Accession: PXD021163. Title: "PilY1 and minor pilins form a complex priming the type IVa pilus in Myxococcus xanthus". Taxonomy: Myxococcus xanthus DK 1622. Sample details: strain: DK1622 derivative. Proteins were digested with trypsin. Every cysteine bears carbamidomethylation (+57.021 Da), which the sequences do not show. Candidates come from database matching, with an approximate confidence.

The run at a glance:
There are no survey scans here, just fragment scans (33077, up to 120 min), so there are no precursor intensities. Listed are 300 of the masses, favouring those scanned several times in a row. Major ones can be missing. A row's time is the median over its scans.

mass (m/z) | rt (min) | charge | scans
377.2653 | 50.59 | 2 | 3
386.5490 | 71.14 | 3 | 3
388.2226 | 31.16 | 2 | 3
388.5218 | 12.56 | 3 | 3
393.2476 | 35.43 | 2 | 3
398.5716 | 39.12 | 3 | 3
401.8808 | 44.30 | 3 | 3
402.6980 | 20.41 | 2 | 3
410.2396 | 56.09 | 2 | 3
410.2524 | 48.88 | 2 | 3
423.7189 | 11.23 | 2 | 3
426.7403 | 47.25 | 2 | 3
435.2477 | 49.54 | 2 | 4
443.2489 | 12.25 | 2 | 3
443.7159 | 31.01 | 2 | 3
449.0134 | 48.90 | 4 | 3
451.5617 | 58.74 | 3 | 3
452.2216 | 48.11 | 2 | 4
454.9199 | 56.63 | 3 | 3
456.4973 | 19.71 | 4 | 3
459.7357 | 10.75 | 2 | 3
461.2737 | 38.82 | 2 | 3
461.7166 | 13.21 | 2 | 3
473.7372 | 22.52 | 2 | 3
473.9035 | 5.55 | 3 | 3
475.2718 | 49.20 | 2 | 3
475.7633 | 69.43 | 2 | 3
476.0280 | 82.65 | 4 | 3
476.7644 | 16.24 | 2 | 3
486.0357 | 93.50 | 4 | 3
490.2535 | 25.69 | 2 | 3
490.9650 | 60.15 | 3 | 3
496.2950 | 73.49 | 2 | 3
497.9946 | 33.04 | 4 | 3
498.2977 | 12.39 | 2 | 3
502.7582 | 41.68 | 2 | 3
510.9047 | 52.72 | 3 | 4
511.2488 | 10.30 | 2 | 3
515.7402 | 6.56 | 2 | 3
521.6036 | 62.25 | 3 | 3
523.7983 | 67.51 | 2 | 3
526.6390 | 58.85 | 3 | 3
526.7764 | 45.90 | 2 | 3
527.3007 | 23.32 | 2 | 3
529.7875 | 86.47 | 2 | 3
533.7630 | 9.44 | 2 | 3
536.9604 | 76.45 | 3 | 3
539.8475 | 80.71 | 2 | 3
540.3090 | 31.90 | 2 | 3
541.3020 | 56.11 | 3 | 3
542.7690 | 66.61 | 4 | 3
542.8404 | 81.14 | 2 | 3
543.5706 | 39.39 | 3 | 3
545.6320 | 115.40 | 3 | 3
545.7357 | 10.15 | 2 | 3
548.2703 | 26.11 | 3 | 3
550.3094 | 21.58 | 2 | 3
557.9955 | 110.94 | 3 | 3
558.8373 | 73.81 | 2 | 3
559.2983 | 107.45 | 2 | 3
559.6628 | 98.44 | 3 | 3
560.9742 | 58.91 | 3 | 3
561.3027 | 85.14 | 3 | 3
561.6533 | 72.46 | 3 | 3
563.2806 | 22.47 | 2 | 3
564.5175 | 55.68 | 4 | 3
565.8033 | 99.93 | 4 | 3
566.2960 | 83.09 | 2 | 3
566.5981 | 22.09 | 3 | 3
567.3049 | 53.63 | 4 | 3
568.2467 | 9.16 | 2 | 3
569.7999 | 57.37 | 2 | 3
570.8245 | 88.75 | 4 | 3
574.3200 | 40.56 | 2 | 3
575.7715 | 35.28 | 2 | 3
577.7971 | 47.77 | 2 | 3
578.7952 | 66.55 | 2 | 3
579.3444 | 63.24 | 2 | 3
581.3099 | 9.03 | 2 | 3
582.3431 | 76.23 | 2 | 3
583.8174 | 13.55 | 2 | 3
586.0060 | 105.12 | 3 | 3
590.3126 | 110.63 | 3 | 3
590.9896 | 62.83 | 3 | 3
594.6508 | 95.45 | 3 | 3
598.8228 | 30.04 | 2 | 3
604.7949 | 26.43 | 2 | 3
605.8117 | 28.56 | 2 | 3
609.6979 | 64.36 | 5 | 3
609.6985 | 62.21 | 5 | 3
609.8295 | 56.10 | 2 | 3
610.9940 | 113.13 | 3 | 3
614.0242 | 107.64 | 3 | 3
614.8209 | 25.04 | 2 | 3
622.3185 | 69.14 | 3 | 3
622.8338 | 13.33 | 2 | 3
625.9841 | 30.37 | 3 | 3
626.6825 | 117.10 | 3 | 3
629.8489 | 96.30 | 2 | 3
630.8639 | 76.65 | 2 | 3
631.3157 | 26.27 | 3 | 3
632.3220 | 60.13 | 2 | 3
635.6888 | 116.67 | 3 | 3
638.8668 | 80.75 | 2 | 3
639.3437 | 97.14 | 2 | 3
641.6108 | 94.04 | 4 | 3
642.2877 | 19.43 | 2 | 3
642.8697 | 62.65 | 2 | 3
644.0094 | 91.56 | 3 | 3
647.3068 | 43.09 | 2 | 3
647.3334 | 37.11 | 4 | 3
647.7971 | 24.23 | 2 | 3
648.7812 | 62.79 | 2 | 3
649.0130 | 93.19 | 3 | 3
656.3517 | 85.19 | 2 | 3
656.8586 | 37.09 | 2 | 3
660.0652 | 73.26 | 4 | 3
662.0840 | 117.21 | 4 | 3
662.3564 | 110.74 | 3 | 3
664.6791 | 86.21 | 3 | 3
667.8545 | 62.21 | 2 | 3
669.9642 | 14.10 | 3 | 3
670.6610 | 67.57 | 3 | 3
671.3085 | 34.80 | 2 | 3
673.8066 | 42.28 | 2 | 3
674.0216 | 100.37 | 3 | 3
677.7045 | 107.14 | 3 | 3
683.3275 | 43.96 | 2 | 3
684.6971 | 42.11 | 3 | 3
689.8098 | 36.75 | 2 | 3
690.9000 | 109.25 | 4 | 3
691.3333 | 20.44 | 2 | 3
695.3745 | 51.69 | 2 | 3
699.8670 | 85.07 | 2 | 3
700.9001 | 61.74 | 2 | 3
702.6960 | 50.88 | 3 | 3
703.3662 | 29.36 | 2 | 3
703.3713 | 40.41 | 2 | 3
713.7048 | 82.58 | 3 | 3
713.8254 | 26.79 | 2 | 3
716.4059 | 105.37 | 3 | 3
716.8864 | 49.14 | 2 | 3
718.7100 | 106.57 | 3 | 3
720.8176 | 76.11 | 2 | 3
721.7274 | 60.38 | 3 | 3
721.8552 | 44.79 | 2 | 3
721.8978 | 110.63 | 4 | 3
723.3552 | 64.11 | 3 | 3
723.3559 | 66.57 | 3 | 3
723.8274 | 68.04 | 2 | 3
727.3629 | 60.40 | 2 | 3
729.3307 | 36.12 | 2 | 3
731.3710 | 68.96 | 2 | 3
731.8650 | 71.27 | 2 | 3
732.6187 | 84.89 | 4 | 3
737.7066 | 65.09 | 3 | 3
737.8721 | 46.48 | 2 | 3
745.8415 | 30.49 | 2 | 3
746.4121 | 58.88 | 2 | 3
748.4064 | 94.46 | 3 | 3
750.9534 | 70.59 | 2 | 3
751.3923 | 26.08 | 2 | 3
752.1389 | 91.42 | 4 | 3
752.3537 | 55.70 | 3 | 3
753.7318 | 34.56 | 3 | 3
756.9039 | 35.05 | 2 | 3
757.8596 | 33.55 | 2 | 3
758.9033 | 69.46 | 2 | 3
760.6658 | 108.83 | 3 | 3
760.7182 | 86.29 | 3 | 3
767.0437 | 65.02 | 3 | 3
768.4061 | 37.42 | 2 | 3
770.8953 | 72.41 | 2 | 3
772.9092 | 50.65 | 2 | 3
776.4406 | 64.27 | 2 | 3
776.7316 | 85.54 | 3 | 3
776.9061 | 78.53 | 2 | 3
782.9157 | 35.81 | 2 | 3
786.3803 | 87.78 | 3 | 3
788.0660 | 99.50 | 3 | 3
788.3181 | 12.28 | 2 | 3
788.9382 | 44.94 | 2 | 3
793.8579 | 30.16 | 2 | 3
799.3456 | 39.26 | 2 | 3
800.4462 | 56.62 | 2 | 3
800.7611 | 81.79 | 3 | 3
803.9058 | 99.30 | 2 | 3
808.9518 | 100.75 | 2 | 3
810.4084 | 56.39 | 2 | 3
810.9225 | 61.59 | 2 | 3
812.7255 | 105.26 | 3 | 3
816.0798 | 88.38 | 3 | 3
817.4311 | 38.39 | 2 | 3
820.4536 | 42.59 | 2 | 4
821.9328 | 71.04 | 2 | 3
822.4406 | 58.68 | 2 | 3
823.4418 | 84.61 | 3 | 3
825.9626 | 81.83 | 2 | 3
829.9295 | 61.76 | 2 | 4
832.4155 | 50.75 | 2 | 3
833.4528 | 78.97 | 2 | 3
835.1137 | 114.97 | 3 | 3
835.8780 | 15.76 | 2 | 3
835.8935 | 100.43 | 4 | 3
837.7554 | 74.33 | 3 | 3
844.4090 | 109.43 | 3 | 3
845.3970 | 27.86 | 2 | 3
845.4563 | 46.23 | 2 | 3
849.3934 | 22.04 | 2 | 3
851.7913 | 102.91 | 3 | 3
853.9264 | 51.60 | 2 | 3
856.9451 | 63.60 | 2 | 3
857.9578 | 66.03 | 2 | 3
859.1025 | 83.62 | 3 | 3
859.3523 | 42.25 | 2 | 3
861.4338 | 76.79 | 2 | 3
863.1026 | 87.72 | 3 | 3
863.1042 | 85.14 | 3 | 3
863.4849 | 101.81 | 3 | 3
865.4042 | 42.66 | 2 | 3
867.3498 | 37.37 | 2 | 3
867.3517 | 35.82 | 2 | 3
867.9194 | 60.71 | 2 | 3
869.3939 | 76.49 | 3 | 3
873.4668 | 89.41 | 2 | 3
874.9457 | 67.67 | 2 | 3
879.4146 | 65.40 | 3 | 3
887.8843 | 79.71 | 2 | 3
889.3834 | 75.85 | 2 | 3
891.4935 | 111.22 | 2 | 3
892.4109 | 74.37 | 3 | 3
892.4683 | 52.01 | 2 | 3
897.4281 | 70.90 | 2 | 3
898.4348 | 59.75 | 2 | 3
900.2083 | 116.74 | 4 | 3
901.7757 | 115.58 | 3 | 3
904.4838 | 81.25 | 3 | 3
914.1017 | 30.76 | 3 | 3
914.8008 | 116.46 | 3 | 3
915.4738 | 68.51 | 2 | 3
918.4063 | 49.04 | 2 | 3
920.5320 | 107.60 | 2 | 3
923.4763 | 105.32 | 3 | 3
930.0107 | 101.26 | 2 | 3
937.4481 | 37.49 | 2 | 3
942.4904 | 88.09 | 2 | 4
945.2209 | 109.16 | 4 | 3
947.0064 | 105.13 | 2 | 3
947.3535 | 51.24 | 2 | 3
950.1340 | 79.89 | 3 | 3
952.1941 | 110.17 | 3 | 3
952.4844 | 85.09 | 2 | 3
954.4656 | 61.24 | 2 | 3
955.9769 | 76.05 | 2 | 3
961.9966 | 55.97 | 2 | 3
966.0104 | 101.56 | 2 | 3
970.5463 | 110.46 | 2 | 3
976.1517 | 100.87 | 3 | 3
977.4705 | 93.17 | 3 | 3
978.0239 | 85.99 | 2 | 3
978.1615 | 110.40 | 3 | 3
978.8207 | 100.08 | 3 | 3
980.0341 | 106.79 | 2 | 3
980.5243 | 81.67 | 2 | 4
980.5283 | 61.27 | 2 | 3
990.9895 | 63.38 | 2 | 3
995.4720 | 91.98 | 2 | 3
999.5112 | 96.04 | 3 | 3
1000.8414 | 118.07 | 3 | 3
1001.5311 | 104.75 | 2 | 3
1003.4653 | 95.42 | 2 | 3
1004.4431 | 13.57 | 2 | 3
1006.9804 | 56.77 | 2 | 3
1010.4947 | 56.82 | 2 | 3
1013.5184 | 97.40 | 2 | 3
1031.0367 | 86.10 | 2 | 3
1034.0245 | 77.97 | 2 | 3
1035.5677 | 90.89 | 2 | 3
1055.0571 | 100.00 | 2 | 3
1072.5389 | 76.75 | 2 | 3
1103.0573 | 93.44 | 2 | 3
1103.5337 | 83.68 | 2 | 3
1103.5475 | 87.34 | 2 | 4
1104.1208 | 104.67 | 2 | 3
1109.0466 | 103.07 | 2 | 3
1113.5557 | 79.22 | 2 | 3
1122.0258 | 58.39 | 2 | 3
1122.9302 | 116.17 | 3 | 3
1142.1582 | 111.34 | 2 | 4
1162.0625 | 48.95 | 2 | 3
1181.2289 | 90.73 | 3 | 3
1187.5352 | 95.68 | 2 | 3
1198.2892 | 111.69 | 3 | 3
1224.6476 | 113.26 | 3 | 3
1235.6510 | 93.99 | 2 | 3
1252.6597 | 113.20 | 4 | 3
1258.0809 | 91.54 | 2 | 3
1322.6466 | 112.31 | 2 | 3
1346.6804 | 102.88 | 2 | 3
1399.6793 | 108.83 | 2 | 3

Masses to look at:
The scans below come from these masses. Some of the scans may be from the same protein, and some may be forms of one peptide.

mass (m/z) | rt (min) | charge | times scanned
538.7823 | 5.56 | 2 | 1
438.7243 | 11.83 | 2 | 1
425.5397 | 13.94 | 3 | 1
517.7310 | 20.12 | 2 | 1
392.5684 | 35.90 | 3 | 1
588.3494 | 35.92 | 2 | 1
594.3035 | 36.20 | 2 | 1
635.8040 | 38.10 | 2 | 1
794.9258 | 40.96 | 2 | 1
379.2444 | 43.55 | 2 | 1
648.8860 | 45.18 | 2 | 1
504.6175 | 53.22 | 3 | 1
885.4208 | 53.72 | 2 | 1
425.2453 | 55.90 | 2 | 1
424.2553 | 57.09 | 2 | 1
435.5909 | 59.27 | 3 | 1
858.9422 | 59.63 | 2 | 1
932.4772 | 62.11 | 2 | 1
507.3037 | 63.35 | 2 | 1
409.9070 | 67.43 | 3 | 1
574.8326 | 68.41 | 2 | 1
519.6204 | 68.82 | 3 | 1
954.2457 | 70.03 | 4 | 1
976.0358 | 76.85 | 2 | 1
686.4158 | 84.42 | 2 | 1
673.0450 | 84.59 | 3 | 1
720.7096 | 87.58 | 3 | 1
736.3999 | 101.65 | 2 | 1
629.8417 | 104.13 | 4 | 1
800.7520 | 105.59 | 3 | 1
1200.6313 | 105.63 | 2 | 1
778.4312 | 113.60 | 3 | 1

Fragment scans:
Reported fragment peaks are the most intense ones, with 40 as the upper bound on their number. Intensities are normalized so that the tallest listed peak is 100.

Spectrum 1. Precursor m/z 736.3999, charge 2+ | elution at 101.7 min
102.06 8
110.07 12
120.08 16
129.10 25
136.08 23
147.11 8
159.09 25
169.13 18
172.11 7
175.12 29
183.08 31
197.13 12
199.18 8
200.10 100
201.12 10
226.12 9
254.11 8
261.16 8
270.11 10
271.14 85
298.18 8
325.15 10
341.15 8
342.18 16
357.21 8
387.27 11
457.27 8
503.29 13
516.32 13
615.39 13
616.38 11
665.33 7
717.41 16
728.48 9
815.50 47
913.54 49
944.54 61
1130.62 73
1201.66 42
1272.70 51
Candidate sequences:
1. AQAAWESLVEVLR (prob. 99%)
Assigned peaks:
200.10 → b2
271.14 → b3
1130.62 → y9
944.54 → y8
1272.70 → y11
815.50 → y7
1201.66 → y10
183.08 → b2-NH3
175.12 → y1
159.09 → immonium W
342.18 → b4
516.32 → y4
615.39 → y5
387.27 → y3
325.15 → b4-NH3
201.12 → int SL
102.06 → immonium E
254.11 → b3-NH3
172.11 → a2

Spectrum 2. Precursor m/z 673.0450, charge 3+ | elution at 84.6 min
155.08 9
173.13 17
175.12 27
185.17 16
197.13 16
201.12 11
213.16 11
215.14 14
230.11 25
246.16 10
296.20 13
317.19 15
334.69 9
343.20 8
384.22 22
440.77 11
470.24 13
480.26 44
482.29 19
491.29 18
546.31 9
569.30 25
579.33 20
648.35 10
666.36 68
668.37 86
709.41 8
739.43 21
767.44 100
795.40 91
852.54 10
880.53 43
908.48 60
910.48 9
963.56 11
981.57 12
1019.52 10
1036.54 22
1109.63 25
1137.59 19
Candidate sequences:
1. RPTDVVVLTQLESVYAAR (prob. 90%)
Assigned peaks:
767.44 → b7
795.40 → y7
668.37 → b6
666.36 → y6
908.48 → y8
480.26 → y4
880.53 → b8
175.12 → y1
230.11 → int TQ
569.30 → b5
1109.63 → b10
1036.54 → y9
384.22 → b7^2
579.33 → y5
1137.59 → y10
482.29 → b9-H2O^2
491.29 → b9^2
185.17 → int VL-CO
197.13 → int LT-H2O
317.19 → y3
215.14 → int LT
470.24 → b4
981.57 → b9
440.77 → b8^2
963.56 → b9-H2O
213.16 → int VL
1019.52 → y9-NH3
648.35 → y6-H2O
246.16 → y2
334.69 → b6^2
546.31 → b10-H2O^2
343.20 → int LTQ

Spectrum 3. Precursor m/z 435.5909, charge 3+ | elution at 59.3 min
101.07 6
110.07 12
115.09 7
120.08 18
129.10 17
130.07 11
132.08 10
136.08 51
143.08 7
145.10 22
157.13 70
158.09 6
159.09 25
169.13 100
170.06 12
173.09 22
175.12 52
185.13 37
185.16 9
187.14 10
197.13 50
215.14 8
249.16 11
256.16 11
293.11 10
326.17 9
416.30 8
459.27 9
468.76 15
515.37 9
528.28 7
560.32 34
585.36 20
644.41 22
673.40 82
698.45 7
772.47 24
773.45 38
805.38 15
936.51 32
Candidate sequences:
1. LAALYEEVLKR (prob. 99%)
Assigned peaks:
157.13 → a2
175.12 → y1
136.08 → immonium Y
773.45 → y6
185.13 → b2
936.51 → y7
644.41 → y5
468.76 → y7^2
256.16 → b3
515.37 → y4
416.30 → y3
158.09 → y1-NH3

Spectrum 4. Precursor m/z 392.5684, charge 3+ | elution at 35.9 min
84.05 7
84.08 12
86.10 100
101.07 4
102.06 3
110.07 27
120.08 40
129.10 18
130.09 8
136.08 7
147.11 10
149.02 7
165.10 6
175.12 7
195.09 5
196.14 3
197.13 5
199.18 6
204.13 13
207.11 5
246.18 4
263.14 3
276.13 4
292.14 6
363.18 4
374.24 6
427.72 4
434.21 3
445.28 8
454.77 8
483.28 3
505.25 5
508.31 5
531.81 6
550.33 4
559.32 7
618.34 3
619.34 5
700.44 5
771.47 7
Candidate sequences:
1. IPGHAAALAGLGK (prob. 99%)
Assigned peaks:
86.10 → immonium L/I
110.07 → immonium H
129.10 → y1-H2O
204.13 → y2
84.08 → immonium K-NH3
147.11 → y1
454.77 → y10^2
445.28 → y5
130.09 → y1-NH3
771.47 → y9
374.24 → y4
531.81 → y12^2
292.14 → int PGH
505.25 → int PGHAAA
700.44 → y8
195.09 → int GH
363.18 → int PGHA
483.28 → y11^2
434.21 → int PGHAA
618.34 → b7

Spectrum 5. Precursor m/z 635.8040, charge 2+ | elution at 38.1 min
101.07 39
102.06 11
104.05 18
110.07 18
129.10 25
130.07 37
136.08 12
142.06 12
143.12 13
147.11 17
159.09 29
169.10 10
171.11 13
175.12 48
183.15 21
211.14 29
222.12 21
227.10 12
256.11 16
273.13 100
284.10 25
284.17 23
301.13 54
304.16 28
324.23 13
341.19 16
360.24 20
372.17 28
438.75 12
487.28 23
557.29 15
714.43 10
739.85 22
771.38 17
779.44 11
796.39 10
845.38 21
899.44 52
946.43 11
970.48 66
Candidate sequences:
1. NWAGAVDCLHK (prob. 99%)
Assigned peaks:
273.13 → a2
970.48 → y9
301.13 → b2
899.44 → y8
159.09 → immonium W
372.17 → b3
129.10 → y1-H2O
284.10 → b2-NH3
284.17 → y2
110.07 → immonium H
771.38 → y6
147.11 → y1
557.29 → y4
143.12 → int AV-CO
171.11 → int AV

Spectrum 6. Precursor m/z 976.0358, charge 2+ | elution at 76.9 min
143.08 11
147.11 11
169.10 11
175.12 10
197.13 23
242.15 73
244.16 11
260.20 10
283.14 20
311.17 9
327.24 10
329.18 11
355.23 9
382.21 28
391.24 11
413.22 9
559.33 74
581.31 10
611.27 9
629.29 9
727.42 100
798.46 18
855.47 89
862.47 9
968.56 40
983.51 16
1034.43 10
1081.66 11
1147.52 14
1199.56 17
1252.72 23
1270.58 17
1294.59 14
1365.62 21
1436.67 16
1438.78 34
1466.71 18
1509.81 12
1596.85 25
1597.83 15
Candidate sequences:
1. AAVISAGEGNLIGAPAPAMLK (prob. 99%)
Assigned peaks:
727.42 → y7
855.47 → y9
559.33 → y5
242.15 → b3
968.56 → y10
1438.78 → y15
1596.85 → y17
1252.72 → y13
798.46 → y8
983.51 → b11
1509.81 → y16
169.10 → int AP
147.11 → y1
391.24 → y3
143.08 → b2
329.18 → int ISAG
327.24 → a4
581.31 → int PAPAML
260.20 → y2
413.22 → int PAML
355.23 → b4
Likely co-fragmented peptide: TEADVAAFIDNACQAAER/2 at m/z 976.44, with y1 175.12, y9 1034.43, y10 1147.52, y11 1294.59, y12 1365.62, y13 1436.67

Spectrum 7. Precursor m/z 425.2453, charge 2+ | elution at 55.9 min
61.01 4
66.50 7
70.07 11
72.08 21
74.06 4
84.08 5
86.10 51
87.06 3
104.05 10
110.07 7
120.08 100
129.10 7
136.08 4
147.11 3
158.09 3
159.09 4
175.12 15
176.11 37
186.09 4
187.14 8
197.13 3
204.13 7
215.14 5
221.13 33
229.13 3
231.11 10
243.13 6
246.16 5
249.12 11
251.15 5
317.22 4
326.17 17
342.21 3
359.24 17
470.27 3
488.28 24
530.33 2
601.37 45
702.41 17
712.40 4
Candidate sequences:
1. FTLELAR (prob. 99%)
Assigned peaks:
120.08 → immonium F
86.10 → immonium L/I
601.37 → y5
221.13 → a2
488.28 → y4
702.41 → y6
359.24 → y3
175.12 → y1
249.12 → b2
231.11 → b2-H2O
187.14 → int TL-CO
243.13 → int LE
215.14 → int TL
246.16 → y2
74.06 → immonium T
197.13 → int TL-H2O
158.09 → y1-NH3
342.21 → y3-NH3
470.27 → y4-H2O
229.13 → y2-NH3

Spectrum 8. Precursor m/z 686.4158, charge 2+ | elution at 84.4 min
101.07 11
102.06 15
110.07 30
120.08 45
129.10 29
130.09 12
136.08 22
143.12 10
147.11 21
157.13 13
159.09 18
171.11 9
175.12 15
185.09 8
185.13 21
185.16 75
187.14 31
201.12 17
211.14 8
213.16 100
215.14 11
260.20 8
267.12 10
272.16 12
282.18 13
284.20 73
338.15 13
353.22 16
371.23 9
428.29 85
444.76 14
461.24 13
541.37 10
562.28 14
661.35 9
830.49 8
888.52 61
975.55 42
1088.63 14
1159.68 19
Candidate sequences:
1. VLALSPSYLPALK (prob. 99%)
Assigned peaks:
213.16 → b2
428.29 → y4
185.16 → a2
284.20 → b3
888.52 → y8
975.55 → y9
129.10 → y1-H2O
136.08 → immonium Y
147.11 → y1
185.13 → int LA
1159.68 → y11
201.12 → int LS
444.76 → y8^2
1088.63 → y10
461.24 → int PSYL
157.13 → int LA-CO
282.18 → int LPA
130.09 → y1-NH3
272.16 → int ALS
541.37 → y5
185.09 → int SP
211.14 → int LP
260.20 → y2

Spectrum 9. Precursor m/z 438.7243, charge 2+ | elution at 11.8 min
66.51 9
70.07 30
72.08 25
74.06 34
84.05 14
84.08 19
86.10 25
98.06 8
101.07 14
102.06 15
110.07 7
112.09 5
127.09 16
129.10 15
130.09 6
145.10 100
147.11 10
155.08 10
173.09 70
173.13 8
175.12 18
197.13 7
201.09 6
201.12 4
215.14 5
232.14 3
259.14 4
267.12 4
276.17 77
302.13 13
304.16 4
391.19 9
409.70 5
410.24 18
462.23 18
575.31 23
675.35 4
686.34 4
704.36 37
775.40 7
Candidate sequences:
1. TAELADTR (prob. 99%)
Assigned peaks:
145.10 → a2
276.17 → y2
173.09 → b2
704.36 → y6
74.06 → a1
86.10 → immonium L/I
575.31 → y5
175.12 → y1
462.23 → y4
102.06 → immonium E
84.05 → immonium E-H2O
302.13 → b3
155.08 → b2-H2O
391.19 → y3
775.40 → y7
201.09 → int AE
112.09 → immonium R-NH3
686.34 → y6-H2O
259.14 → y2-NH3

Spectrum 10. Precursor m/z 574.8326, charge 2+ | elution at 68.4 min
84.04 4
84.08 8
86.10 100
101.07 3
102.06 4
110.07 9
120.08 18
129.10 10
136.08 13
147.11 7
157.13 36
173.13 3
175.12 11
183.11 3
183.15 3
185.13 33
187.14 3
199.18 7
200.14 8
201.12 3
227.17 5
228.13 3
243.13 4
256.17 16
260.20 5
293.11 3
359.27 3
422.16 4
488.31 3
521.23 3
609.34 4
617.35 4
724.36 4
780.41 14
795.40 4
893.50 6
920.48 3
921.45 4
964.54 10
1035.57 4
Relative to scan 3, the neutral mass is about 156.10 Da lighter. The peaks in common include scan 3's b2 and b3. Shifted by that mass: scan 3's y3 to 260.20 (y2 here), y4 to 359.27 (y3 here), y5 to 488.31 (y4 here), y6 to 617.35 (y5 here), y7 to 780.41 (y6 here).
Candidate sequences:
1. LAALYEEVLK (prob. 99%)
Assigned peaks:
86.10 → immonium L/I
157.13 → a2
185.13 → b2
256.17 → b3
780.41 → y6
136.08 → immonium Y
964.54 → y8
129.10 → y1-H2O
84.08 → immonium K-NH3
147.11 → y1
893.50 → y7
260.20 → y2
84.04 → immonium E-H2O
1035.57 → y9
422.16 → int YEE
617.35 → y5
102.06 → immonium E
293.11 → int YE
488.31 → y4
359.27 → y3
521.23 → int YEEV

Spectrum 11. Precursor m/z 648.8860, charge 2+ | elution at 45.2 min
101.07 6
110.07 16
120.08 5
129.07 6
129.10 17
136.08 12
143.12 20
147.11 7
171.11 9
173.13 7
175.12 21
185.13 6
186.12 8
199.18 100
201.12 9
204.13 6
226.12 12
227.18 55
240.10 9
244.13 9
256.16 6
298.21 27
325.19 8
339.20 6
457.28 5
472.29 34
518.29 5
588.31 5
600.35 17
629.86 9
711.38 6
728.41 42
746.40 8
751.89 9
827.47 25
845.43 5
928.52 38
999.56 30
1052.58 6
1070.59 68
Candidate sequences:
1. LIAATVQQPSLR (prob. 99%)
Assigned peaks:
199.18 → a2
1070.59 → y10
227.18 → b2
728.41 → y6
928.52 → y8
472.29 → y4
999.56 → y9
298.21 → b3
827.47 → y7
175.12 → y1
600.35 → y5
226.12 → int QP
201.12 → int TV
244.13 → int AAT
173.13 → int TV-CO
711.38 → y6-NH3
256.16 → int IAA
1052.58 → y10-H2O
101.07 → immonium Q
185.13 → int IA

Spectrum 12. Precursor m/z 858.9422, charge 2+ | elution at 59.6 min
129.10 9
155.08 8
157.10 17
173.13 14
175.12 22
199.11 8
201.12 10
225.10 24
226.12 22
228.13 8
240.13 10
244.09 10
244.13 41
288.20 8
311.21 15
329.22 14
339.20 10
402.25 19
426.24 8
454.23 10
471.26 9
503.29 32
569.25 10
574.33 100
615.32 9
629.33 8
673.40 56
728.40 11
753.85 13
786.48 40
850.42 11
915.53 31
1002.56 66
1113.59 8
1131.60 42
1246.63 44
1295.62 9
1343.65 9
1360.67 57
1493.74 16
Candidate sequences:
1. VGSLNDESELVATNLR (prob. 99%)
Assigned peaks:
574.33 → y5
1002.56 → y9
1360.67 → y12
673.40 → y6
1246.63 → y11
1131.60 → y10
244.13 → b3
786.48 → y7
503.29 → y4
915.53 → y8
226.12 → b3-H2O
175.12 → y1
402.25 → y3
157.10 → b2
173.13 → int SL-CO
569.25 → b6-NH3
201.12 → int SL
454.23 → b5-NH3
339.20 → b4-H2O
471.26 → b5
1343.65 → y12-NH3
129.10 → a2
1113.59 → y10-H2O
228.13 → int LN
288.20 → y2

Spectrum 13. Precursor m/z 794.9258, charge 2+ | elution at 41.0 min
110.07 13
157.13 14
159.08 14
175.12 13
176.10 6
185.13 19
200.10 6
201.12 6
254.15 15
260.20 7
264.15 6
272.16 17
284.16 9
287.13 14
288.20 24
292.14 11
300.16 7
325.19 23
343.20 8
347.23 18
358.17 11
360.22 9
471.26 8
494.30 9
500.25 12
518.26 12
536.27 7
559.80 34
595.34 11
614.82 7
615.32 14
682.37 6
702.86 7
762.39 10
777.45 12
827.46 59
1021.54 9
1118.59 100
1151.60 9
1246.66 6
Candidate sequences:
1. ALSAQPGHPEALELR (prob. 99%)
Assigned peaks:
1118.59 → y10
827.46 → y7
559.80 → y10^2
288.20 → y2
325.19 → b4-H2O
185.13 → b2
272.16 → b3
254.15 → b3-H2O
159.08 → int SA
287.13 → int SAQ
615.32 → y11-NH3^2
157.13 → a2
110.07 → immonium H
175.12 → y1
292.14 → int PGH
762.39 → b8
1021.54 → y9
343.20 → b4
471.26 → b5
614.82 → y11-H2O^2
702.86 → y13^2
1246.66 → y11
200.10 → int AQ
201.12 → int LS

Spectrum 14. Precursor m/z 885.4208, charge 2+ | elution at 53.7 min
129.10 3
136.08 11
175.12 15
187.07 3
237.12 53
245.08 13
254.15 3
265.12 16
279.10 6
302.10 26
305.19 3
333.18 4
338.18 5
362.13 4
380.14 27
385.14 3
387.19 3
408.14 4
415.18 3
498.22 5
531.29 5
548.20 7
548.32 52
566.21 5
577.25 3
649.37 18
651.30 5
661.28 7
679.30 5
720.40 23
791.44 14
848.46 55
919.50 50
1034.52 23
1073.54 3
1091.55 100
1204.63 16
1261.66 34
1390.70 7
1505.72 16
Candidate sequences:
1. TYDEGLGDAGAATPLYR (prob. 99%)
Assigned peaks:
1091.55 → y11
848.46 → y8
237.12 → a2
548.32 → y4
919.50 → y9
1261.66 → y13
380.14 → b3
302.10 → int DEG
1034.52 → y10
720.40 → y6
649.37 → y5
265.12 → b2
1505.72 → y15
1204.63 → y12
175.12 → y1
791.44 → y7
245.08 → int DE
136.08 → immonium Y
1390.70 → y14
548.20 → b5-H2O
661.28 → b6-H2O
279.10 → int YD
338.18 → y2
531.29 → y4-NH3
679.30 → b6
651.30 → a6
566.21 → b5
362.13 → b3-H2O
408.14 → int YDE
187.07 → int EG
1073.54 → y11-H2O
415.18 → int DEGL

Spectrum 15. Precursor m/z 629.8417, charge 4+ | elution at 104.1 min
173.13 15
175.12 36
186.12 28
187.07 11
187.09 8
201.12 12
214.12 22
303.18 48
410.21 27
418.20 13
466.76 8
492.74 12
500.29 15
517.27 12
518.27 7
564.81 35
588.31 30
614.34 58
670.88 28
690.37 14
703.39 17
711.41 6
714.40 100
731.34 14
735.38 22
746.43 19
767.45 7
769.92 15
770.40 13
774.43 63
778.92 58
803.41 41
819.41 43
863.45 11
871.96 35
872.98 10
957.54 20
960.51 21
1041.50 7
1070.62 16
Candidate sequences:
1. IYRAQAAWESLVEVLRAEAANR (prob. 90%)
Assigned peaks:
714.40 → y13^2
774.43 → b7
614.34 → y11^2
778.92 → y14^2
175.12 → y1
564.81 → y10^2
871.96 → y15^2
670.88 → y12^2
960.51 → b8
746.43 → a7
703.39 → b6
173.13 → int SL-CO
500.29 → y9^2
769.92 → y14-H2O^2
201.12 → int SL
863.45 → y15-NH3^2

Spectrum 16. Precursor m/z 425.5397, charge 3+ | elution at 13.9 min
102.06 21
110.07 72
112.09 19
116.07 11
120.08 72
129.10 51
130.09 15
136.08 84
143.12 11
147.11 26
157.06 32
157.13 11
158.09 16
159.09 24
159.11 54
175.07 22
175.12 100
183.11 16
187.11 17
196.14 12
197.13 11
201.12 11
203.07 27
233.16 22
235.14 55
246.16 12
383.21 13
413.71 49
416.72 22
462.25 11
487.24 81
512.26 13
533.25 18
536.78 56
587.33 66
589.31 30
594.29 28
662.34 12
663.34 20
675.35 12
Candidate sequences:
1. SDVFHRPTCR (prob. 99%)
Assigned peaks:
175.12 → y1
487.24 → y7^2
110.07 → immonium H
120.08 → immonium F
536.78 → y8^2
413.71 → y6^2
594.29 → y9^2
203.07 → b2
175.07 → a2
112.09 → immonium R-NH3
533.25 → y4
158.09 → y1-NH3

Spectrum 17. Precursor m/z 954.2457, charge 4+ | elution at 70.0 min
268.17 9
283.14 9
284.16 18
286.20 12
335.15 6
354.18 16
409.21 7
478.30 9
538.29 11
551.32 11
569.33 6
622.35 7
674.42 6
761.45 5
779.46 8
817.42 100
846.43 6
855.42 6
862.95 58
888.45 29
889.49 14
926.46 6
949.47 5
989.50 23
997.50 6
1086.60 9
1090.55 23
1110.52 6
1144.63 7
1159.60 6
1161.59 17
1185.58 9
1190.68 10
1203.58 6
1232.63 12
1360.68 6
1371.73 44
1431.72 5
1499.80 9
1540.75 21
Candidate sequences:
1. TTVPVAPLPVSGAPASPNAPVTETQAQAATTAPSTAANTR (prob. 90%)
Assigned peaks:
817.42 → y8
888.45 → y9
989.50 → y10
1090.55 → y11
284.16 → b3-H2O
1161.59 → y12
1232.63 → y13
551.32 → b6-H2O
1190.68 → b13
478.30 → int PVAPL
283.14 → int PNA
268.17 → int PVA
779.46 → b8
409.21 → y8^2
569.33 → b6
1360.68 → y14
761.45 → b8-H2O
1431.72 → y15

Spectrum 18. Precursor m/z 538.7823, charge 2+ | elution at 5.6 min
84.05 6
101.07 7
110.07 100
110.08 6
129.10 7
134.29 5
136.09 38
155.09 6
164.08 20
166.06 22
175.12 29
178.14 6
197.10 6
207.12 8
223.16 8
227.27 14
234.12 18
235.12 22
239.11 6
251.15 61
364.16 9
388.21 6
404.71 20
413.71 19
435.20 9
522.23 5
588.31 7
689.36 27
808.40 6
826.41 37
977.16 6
Candidate sequences:
1. LHHTALNDR (prob. 99%)
Assigned peaks:
110.07 → immonium H
251.15 → b2
826.41 → y7
175.12 → y1
689.36 → y6
404.71 → y7-H2O^2
413.71 → y7^2
223.16 → a2
588.31 → y5
239.11 → int HT
808.40 → y7-H2O
388.21 → b3

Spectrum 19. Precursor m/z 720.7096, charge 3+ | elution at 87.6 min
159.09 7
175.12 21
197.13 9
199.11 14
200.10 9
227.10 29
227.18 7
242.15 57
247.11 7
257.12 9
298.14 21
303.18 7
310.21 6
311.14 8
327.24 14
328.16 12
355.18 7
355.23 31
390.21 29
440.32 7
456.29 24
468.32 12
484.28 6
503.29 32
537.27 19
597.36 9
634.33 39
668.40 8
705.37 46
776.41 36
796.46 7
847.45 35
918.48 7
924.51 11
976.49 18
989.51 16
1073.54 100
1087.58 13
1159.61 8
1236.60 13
Candidate sequences:
1. GALLLEAQQYPEAAAMLSQR (prob. 99%)
Assigned peaks:
1073.54 → y10
242.15 → b3
705.37 → y6
634.33 → y5
776.41 → y7
847.45 → y8
503.29 → y4
355.23 → b4
390.21 → y3
227.10 → int PE
298.14 → int PEA
175.12 → y1
537.27 → y10^2
976.49 → y9
327.24 → a4
199.11 → int PE-CO
1236.60 → y11
1087.58 → b10
328.16 → int AQQ
468.32 → b5
924.51 → b9
200.10 → int AQ
597.36 → b6
257.12 → int QQ
668.40 → b7
227.18 → int LL
796.46 → b8
440.32 → a5
303.18 → y2

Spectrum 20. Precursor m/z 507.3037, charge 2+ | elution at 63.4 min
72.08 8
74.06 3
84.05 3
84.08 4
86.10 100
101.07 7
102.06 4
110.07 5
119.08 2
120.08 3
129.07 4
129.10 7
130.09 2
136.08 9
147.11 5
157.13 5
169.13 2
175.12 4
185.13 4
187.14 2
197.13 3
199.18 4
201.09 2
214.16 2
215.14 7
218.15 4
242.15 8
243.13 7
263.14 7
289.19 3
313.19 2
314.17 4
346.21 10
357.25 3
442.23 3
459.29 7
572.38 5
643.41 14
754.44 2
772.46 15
Candidate sequences:
1. GAIEALIGAAK (prob. 99%)
Assigned peaks:
86.10 → immonium L/I
772.46 → y8
643.41 → y7
346.21 → y4
242.15 → b3
101.07 → a2
459.29 → y5
215.14 → int IE-CO
129.10 → y1-H2O
243.13 → int IE
572.38 → y6
147.11 → y1
157.13 → int AI-CO
218.15 → y2
84.08 → immonium K-NH3
185.13 → int AI
314.17 → int AIE
129.07 → b2
102.06 → immonium E
289.19 → y3
84.05 → immonium E-H2O
442.23 → b5
754.44 → y8-H2O
130.09 → y1-NH3
313.19 → int IGAA
201.09 → int EA
214.16 → a3

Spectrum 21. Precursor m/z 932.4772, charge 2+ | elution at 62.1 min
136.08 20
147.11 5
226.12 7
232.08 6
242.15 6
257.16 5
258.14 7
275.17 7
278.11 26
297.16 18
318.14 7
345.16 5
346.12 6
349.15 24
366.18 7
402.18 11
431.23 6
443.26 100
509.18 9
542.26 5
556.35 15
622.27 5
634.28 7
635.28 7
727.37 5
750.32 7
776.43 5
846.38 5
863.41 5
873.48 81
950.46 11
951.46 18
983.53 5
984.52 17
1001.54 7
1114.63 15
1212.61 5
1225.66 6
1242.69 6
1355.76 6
Candidate sequences:
1. YNACLQLQPGYLPAQK (prob. 99%)
Assigned peaks:
443.26 → y4
873.48 → y8
278.11 → b2
349.15 → b3
136.08 → immonium Y
297.16 → int PAQ
984.52 → y9-NH3
1114.63 → y10
556.35 → y5
402.18 → int CLQ
509.18 → b4
750.32 → b6
275.17 → y2
318.14 → int PGY
1001.54 → y9
226.12 → int QP
258.14 → y2-NH3
1355.76 → y12
232.08 → int AC
346.12 → int NAC
242.15 → int LQ
1242.69 → y11
431.23 → int PGYL
1225.66 → y11-NH3
622.27 → b5
776.43 → y7
257.16 → y2-H2O
147.11 → y1
345.16 → int ACL
863.41 → b7
846.38 → b7-NH3

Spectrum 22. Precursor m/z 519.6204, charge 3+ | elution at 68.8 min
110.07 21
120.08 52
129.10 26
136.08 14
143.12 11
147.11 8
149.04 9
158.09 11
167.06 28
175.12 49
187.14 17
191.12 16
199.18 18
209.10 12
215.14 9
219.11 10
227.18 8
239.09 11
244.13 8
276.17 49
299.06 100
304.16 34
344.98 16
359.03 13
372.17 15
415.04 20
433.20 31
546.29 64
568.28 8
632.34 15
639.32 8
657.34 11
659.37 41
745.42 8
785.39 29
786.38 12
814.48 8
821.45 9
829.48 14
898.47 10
Candidate sequences:
1. AHYLTAAGLLLEER (prob. 99%)
Assigned peaks:
546.29 → y4
175.12 → y1
659.37 → y5
304.16 → y2
433.20 → y3
785.39 → b8
110.07 → immonium H
199.18 → int LL-CO
187.14 → int LT-CO
372.17 → b3
136.08 → immonium Y
829.48 → y7
209.10 → b2
657.34 → b6
158.09 → y1-NH3
898.47 → b9
215.14 → int LT
244.13 → int TAA
568.28 → b5-H2O
227.18 → int LL
639.32 → b6-H2O

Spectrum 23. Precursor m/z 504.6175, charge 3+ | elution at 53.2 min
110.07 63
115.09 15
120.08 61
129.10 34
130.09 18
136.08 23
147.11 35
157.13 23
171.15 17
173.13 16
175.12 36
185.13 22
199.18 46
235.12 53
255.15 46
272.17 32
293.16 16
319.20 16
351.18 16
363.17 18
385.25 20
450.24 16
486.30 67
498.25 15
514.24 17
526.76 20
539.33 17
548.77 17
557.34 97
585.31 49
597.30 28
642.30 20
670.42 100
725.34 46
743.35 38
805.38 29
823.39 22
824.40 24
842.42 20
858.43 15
Candidate sequences:
1. AAAHYQTVLATLPR (prob. 99%)
Assigned peaks:
670.42 → y6
557.34 → y5
486.30 → y4
110.07 → immonium H
255.15 → y2-NH3
725.34 → b7-H2O
743.35 → b7
175.12 → y1
272.17 → y2
824.40 → b8-H2O
136.08 → immonium Y
157.13 → int LA-CO
185.13 → int LA
642.30 → b6
842.42 → b8
385.25 → y3
363.17 → b7-H2O^2
539.33 → y5-H2O
514.24 → b5
351.18 → b4
115.09 → a2
Likely co-fragmented peptide: LRAEESTAHTPIIFMTAK/4 at m/z 504.77, with y1 147.11, y3 319.20, y4 450.24, y5 597.30, b8 858.43

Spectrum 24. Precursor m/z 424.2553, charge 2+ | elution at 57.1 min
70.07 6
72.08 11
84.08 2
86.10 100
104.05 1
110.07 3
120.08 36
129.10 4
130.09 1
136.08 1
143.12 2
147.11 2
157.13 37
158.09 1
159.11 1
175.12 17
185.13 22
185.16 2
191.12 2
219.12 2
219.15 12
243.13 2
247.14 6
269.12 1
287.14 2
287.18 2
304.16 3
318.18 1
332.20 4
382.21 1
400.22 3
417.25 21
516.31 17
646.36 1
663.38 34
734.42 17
Candidate sequences:
1. LAFVLER (prob. 99%)
Assigned peaks:
86.10 → immonium L/I
157.13 → a2
120.08 → immonium F
663.38 → y5
185.13 → b2
417.25 → y3
734.42 → y6
175.12 → y1
516.31 → y4
219.15 → int FV-CO
72.08 → immonium V
247.14 → int FV
332.20 → b3
400.22 → y3-NH3
304.16 → y2
287.14 → y2-NH3
243.13 → int LE
158.09 → y1-NH3
318.18 → int AFV
646.36 → y5-NH3

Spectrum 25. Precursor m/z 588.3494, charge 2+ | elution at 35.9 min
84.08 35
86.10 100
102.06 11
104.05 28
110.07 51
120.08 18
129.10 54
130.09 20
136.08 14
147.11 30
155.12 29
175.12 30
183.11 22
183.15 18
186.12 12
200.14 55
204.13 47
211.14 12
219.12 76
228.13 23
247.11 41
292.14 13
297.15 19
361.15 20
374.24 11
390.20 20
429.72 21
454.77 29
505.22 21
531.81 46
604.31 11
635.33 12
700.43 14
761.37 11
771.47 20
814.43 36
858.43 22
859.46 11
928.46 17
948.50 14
The same neutral mass as scan 4, in a different charge state and at about the same time. Recurring here: that scan's y1, y2, y4, y8, y9, y10^2 and y12^2.
Candidate sequences:
1. IPGHAAALAGLGK (prob. 99%)
Assigned peaks:
86.10 → immonium L/I
129.10 → y1-H2O
110.07 → immonium H
204.13 → y2
531.81 → y12^2
84.08 → immonium K-NH3
147.11 → y1
454.77 → y10^2
228.13 → int GLG
130.09 → y1-NH3
771.47 → y9
183.15 → a2
700.43 → y8
292.14 → int PGH
211.14 → b2
186.12 → y2-H2O
374.24 → y4

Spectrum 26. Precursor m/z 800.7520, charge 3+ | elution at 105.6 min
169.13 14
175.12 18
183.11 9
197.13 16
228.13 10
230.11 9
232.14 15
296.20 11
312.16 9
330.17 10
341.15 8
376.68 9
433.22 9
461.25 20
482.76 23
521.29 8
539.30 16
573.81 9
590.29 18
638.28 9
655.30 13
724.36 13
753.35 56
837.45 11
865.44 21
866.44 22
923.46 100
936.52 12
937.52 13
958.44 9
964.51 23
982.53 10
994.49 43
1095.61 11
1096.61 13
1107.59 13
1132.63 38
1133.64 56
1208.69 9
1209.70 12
Candidate sequences:
1. QVSPNEPLVLSELAGIYETQGR (prob. 99%)
Assigned peaks:
923.46 → y8
753.35 → y6
994.49 → y9
964.51 → b9
866.44 → y7
865.44 → b8
461.25 → y4
175.12 → y1
590.29 → y5
232.14 → y2
937.52 → a9 isotope
655.30 → b6
936.52 → a9
837.45 → a8
228.13 → b2
330.17 → int LSE
230.11 → int TQ
312.16 → int LSE-H2O
638.28 → b6-NH3
341.15 → int PNE

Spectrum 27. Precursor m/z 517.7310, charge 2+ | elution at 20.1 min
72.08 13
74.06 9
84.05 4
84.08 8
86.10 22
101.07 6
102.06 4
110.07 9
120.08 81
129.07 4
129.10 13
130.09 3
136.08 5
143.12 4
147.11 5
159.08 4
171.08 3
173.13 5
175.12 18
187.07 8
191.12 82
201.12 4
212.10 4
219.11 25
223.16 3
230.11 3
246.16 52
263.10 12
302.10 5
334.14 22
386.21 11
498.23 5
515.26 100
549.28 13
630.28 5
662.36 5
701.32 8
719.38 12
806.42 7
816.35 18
Candidate sequences:
1. AFDADPGDAR (prob. 99%)
Assigned peaks:
515.26 → y5
191.12 → a2
120.08 → immonium F
246.16 → y2
219.11 → b2
334.14 → b3
175.12 → y1
816.35 → y8
263.10 → int FD
701.32 → y7
187.07 → int DA
630.28 → y6
302.10 → int DAD
498.23 → y5-NH3
159.08 → int DA-CO
Likely co-fragmented peptide: GATSGIYPNR/2 at m/z 518.26, with b2 129.07, b3 230.11, y3 386.21, y4 549.28, y5 662.36, y6 719.38, y7 806.42

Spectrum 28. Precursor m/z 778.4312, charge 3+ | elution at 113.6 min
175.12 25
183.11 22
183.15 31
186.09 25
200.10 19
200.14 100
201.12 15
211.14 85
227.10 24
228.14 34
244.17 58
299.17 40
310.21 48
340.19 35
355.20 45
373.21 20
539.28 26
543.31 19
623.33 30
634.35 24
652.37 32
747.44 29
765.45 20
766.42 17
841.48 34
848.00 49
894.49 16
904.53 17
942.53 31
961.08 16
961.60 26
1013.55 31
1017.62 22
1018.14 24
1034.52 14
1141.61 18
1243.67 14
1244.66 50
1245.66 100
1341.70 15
Candidate sequences:
1. NLPELAQLLEAQATGQLAVEPK (prob. 90%)
Assigned peaks:
200.14 → a2
244.17 → y2
355.20 → y3-H2O
299.17 → int GQL
340.19 → int LPE
228.14 → b2
841.48 → y8
1013.55 → y10
942.53 → y9
539.28 → int PELAQ
373.21 → y3
543.31 → y5
1141.61 → y11
766.42 → b7
1341.70 → y13

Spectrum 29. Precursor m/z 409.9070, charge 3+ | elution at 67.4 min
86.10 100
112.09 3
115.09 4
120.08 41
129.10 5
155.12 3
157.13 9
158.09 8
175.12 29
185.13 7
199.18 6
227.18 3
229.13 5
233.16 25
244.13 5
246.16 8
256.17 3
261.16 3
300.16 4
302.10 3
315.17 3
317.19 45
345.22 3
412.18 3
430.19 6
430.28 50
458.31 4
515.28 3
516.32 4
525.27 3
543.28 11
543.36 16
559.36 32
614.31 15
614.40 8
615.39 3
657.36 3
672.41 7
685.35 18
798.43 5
Candidate sequences:
1. KDDALAALLAAR (prob. 99%)
Assigned peaks:
86.10 → immonium L/I
430.28 → y4
317.19 → y3
175.12 → y1
685.35 → b7
543.36 → y5
614.31 → b6
543.28 → b5
157.13 → int AL-CO
614.40 → y6
246.16 → y2
158.09 → y1-NH3
185.13 → int AL
199.18 → int LL-CO
430.19 → b4
244.13 → b2
229.13 → y2-NH3
798.43 → b8
300.16 → y3-NH3
525.27 → b5-H2O
112.09 → immonium R-NH3
227.18 → int LL
302.10 → int DDA
657.36 → a7
515.28 → a5
256.17 → int ALA
412.18 → b4-H2O

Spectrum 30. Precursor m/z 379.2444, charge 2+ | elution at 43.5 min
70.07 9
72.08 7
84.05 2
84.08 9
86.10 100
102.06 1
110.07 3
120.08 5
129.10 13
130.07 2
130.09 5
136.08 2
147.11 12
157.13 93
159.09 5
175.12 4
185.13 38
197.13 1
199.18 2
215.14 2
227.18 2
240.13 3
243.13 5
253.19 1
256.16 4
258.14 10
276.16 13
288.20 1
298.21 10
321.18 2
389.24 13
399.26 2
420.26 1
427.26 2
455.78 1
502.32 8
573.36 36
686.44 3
Candidate sequences:
1. ALALLEK (prob. 95%)
Assigned peaks:
86.10 → immonium L/I
157.13 → a2
185.13 → b2
573.36 → y5
276.16 → y2
129.10 → y1-H2O
389.24 → y3
147.11 → y1
298.21 → int LAL
258.14 → y2-H2O
84.08 → immonium K-NH3
502.32 → y4
130.09 → y1-NH3
243.13 → int LE
256.16 → b3
686.44 → y6
215.14 → int LE-CO
427.26 → int ALLE
84.05 → immonium E-H2O
227.18 → int LL
199.18 → int LL-CO
102.06 → immonium E

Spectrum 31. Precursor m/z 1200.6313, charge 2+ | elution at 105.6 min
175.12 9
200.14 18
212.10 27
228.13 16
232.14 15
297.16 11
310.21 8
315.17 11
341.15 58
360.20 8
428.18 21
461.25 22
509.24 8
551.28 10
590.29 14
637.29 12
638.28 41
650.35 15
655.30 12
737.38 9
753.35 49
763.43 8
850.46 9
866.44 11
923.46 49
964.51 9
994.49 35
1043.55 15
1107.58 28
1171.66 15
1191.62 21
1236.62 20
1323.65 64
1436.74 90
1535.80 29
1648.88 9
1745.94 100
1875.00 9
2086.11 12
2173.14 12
The same neutral mass as scan 26, at another charge and at about the same time. Recurring here: scan 26's y1, y2, y4, y5, y6, y7, y8 and y9.
Candidate sequences:
1. QVSPNEPLVLSELAGIYETQGR (prob. 90%)
Assigned peaks:
1745.94 → y16
1436.74 → y13
1323.65 → y12
341.15 → int PNE
753.35 → y6
923.46 → y8
638.28 → b6-NH3
994.49 → y9
1535.80 → y14
1107.58 → y10
212.10 → int PN
461.25 → y4
1191.62 → precursor-H2O^2
428.18 → int SPNE
1236.62 → y11
200.14 → a2
228.13 → b2
232.14 → y2
1043.55 → y19^2
650.35 → int PNEPLV
590.29 → y5
637.29 → b6-H2O
655.30 → b6
297.16 → b3-H2O
315.17 → b3
866.44 → y7
551.28 → int PNEPL
175.12 → y1
1648.88 → y15
964.51 → b9
1875.00 → y17
509.24 → b5-NH3
360.20 → y3
310.21 → int PLV

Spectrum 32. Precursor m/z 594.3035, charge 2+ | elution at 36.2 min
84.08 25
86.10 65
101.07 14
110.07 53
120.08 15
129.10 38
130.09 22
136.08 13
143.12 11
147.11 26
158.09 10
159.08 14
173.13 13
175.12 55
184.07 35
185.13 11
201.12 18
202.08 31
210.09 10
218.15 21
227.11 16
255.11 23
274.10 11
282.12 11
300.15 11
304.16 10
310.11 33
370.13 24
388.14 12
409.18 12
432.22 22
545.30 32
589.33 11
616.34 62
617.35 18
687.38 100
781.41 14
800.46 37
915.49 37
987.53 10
Candidate sequences:
1. GGSADLAALQER (prob. 99%)
Assigned peaks:
687.38 → y6
86.10 → immonium L/I
616.34 → y5
175.12 → y1
800.46 → y7
915.49 → y8
184.07 → b3-H2O
545.30 → y4
202.08 → b3
370.13 → b5-H2O
255.11 → b4-H2O
432.22 → y3
159.08 → int SA
101.07 → immonium Q
388.14 → b5
274.10 → int SAD
185.13 → int LA
300.15 → int ADL
304.16 → y2
158.09 → y1-NH3

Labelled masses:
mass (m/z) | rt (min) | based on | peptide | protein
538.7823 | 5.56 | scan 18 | LHHTALNDR | Tetratricopeptide repeat protein (Q1D6T8)
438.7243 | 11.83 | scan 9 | TAELADTR | Tetratricopeptide repeat protein (Q1D6T8)
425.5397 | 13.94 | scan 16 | SDVFHRPTCR | Metallo-beta-lactamase family protein (Q1D0G4)
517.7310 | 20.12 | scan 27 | AFDADPGDAR | Tetratricopeptide repeat protein (Q1D6T8)
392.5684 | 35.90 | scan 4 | IPGHAAALAGLGK | Tetratricopeptide repeat protein (Q1D6T8)
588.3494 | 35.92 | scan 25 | IPGHAAALAGLGK | Tetratricopeptide repeat protein (Q1D6T8)
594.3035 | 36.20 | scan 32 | GGSADLAALQER | Tetratricopeptide repeat protein (Q1D6T8)
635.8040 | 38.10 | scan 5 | NWAGAVDCLHK | Tetratricopeptide repeat protein (Q1D6T8)
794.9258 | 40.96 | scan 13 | ALSAQPGHPEALELR | Tetratricopeptide repeat protein (Q1D6T8)
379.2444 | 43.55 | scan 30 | ALALLEK | Tetratricopeptide repeat protein (Q1D6T8)
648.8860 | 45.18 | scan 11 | LIAATVQQPSLR | Tetratricopeptide repeat protein (Q1D6T8)
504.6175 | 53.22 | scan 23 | AAAHYQTVLATLPR | Tetratricopeptide repeat protein (Q1D6T8)
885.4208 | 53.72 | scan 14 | TYDEGLGDAGAATPLYR | Tetratricopeptide repeat protein (Q1D6T8)
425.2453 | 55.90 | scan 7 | FTLELAR | Tetratricopeptide repeat protein (Q1D6T8)
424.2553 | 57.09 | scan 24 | LAFVLER | Tetratricopeptide repeat protein (Q1D6T8)
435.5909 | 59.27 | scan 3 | LAALYEEVLKR | Tetratricopeptide repeat protein (Q1D6T8)
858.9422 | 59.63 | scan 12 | VGSLNDESELVATNLR | Tetratricopeptide repeat protein (Q1D6T8)
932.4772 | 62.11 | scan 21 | YNACLQLQPGYLPAQK | Tetratricopeptide repeat protein (Q1D6T8)
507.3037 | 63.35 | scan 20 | GAIEALIGAAK | Tetratricopeptide repeat protein (Q1D6T8)
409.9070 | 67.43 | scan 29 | KDDALAALLAAR | Tetratricopeptide repeat protein (Q1D6T8)
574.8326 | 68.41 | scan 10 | LAALYEEVLK | Tetratricopeptide repeat protein (Q1D6T8)
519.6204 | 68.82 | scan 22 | AHYLTAAGLLLEER | Tetratricopeptide repeat protein (Q1D6T8)
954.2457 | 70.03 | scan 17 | TTVPVAPLPVSGAPASPNAPVTETQAQAATTAPSTAANTR | Tetratricopeptide repeat protein (Q1D6T8)
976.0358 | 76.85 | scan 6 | AAVISAGEGNLIGAPAPAMLK | Metallo-beta-lactamase family protein (Q1D0G4)
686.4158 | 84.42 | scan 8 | VLALSPSYLPALK | Tetratricopeptide repeat protein (Q1D6T8)
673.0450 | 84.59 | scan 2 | RPTDVVVLTQLESVYAAR | Tetratricopeptide repeat protein (Q1D6T8)
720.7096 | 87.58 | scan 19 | GALLLEAQQYPEAAAMLSQR | Tetratricopeptide repeat protein (Q1D6T8)
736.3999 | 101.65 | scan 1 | AQAAWESLVEVLR | Tetratricopeptide repeat protein (Q1D6T8)
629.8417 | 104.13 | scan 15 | IYRAQAAWESLVEVLRAEAANR | Tetratricopeptide repeat protein (Q1D6T8)
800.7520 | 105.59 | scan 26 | QVSPNEPLVLSELAGIYETQGR | Tetratricopeptide repeat protein (Q1D6T8)
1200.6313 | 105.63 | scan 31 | QVSPNEPLVLSELAGIYETQGR | Tetratricopeptide repeat protein (Q1D6T8)
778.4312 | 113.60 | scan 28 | NLPELAQLLEAQATGQLAVEPK | Tetratricopeptide repeat protein (Q1D6T8)

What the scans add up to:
- Scans 1, 2, 3, 4, 5, 7, 8, 9, 10, 11, 12, 13, 14, 15, 17, 18, 19, 20, 21, 22, 23, 24, 25, 26, 27, 28, 29, 30, 31 and 32: 28 peptides of Tetratricopeptide repeat protein (MXAN_3438, Q1D6T8). These scans cover residues 10-49, 180-197, 209-234, 307-340, 352-378, 393-405, 458-473, 605-617, 694-715, 889-905, 940-947, 1004-1014, 1055-1066, 1090-1098, 1101-1142, 1173-1186, 1203-1213, 1227-1250 and 1275-1296 of its 1692 residues.
- Scans 6 and 16: 2 peptides of Metallo-beta-lactamase family protein (MXAN_5721, Q1D0G4). These scans cover residues 260-280 and 407-416 of its 447 residues.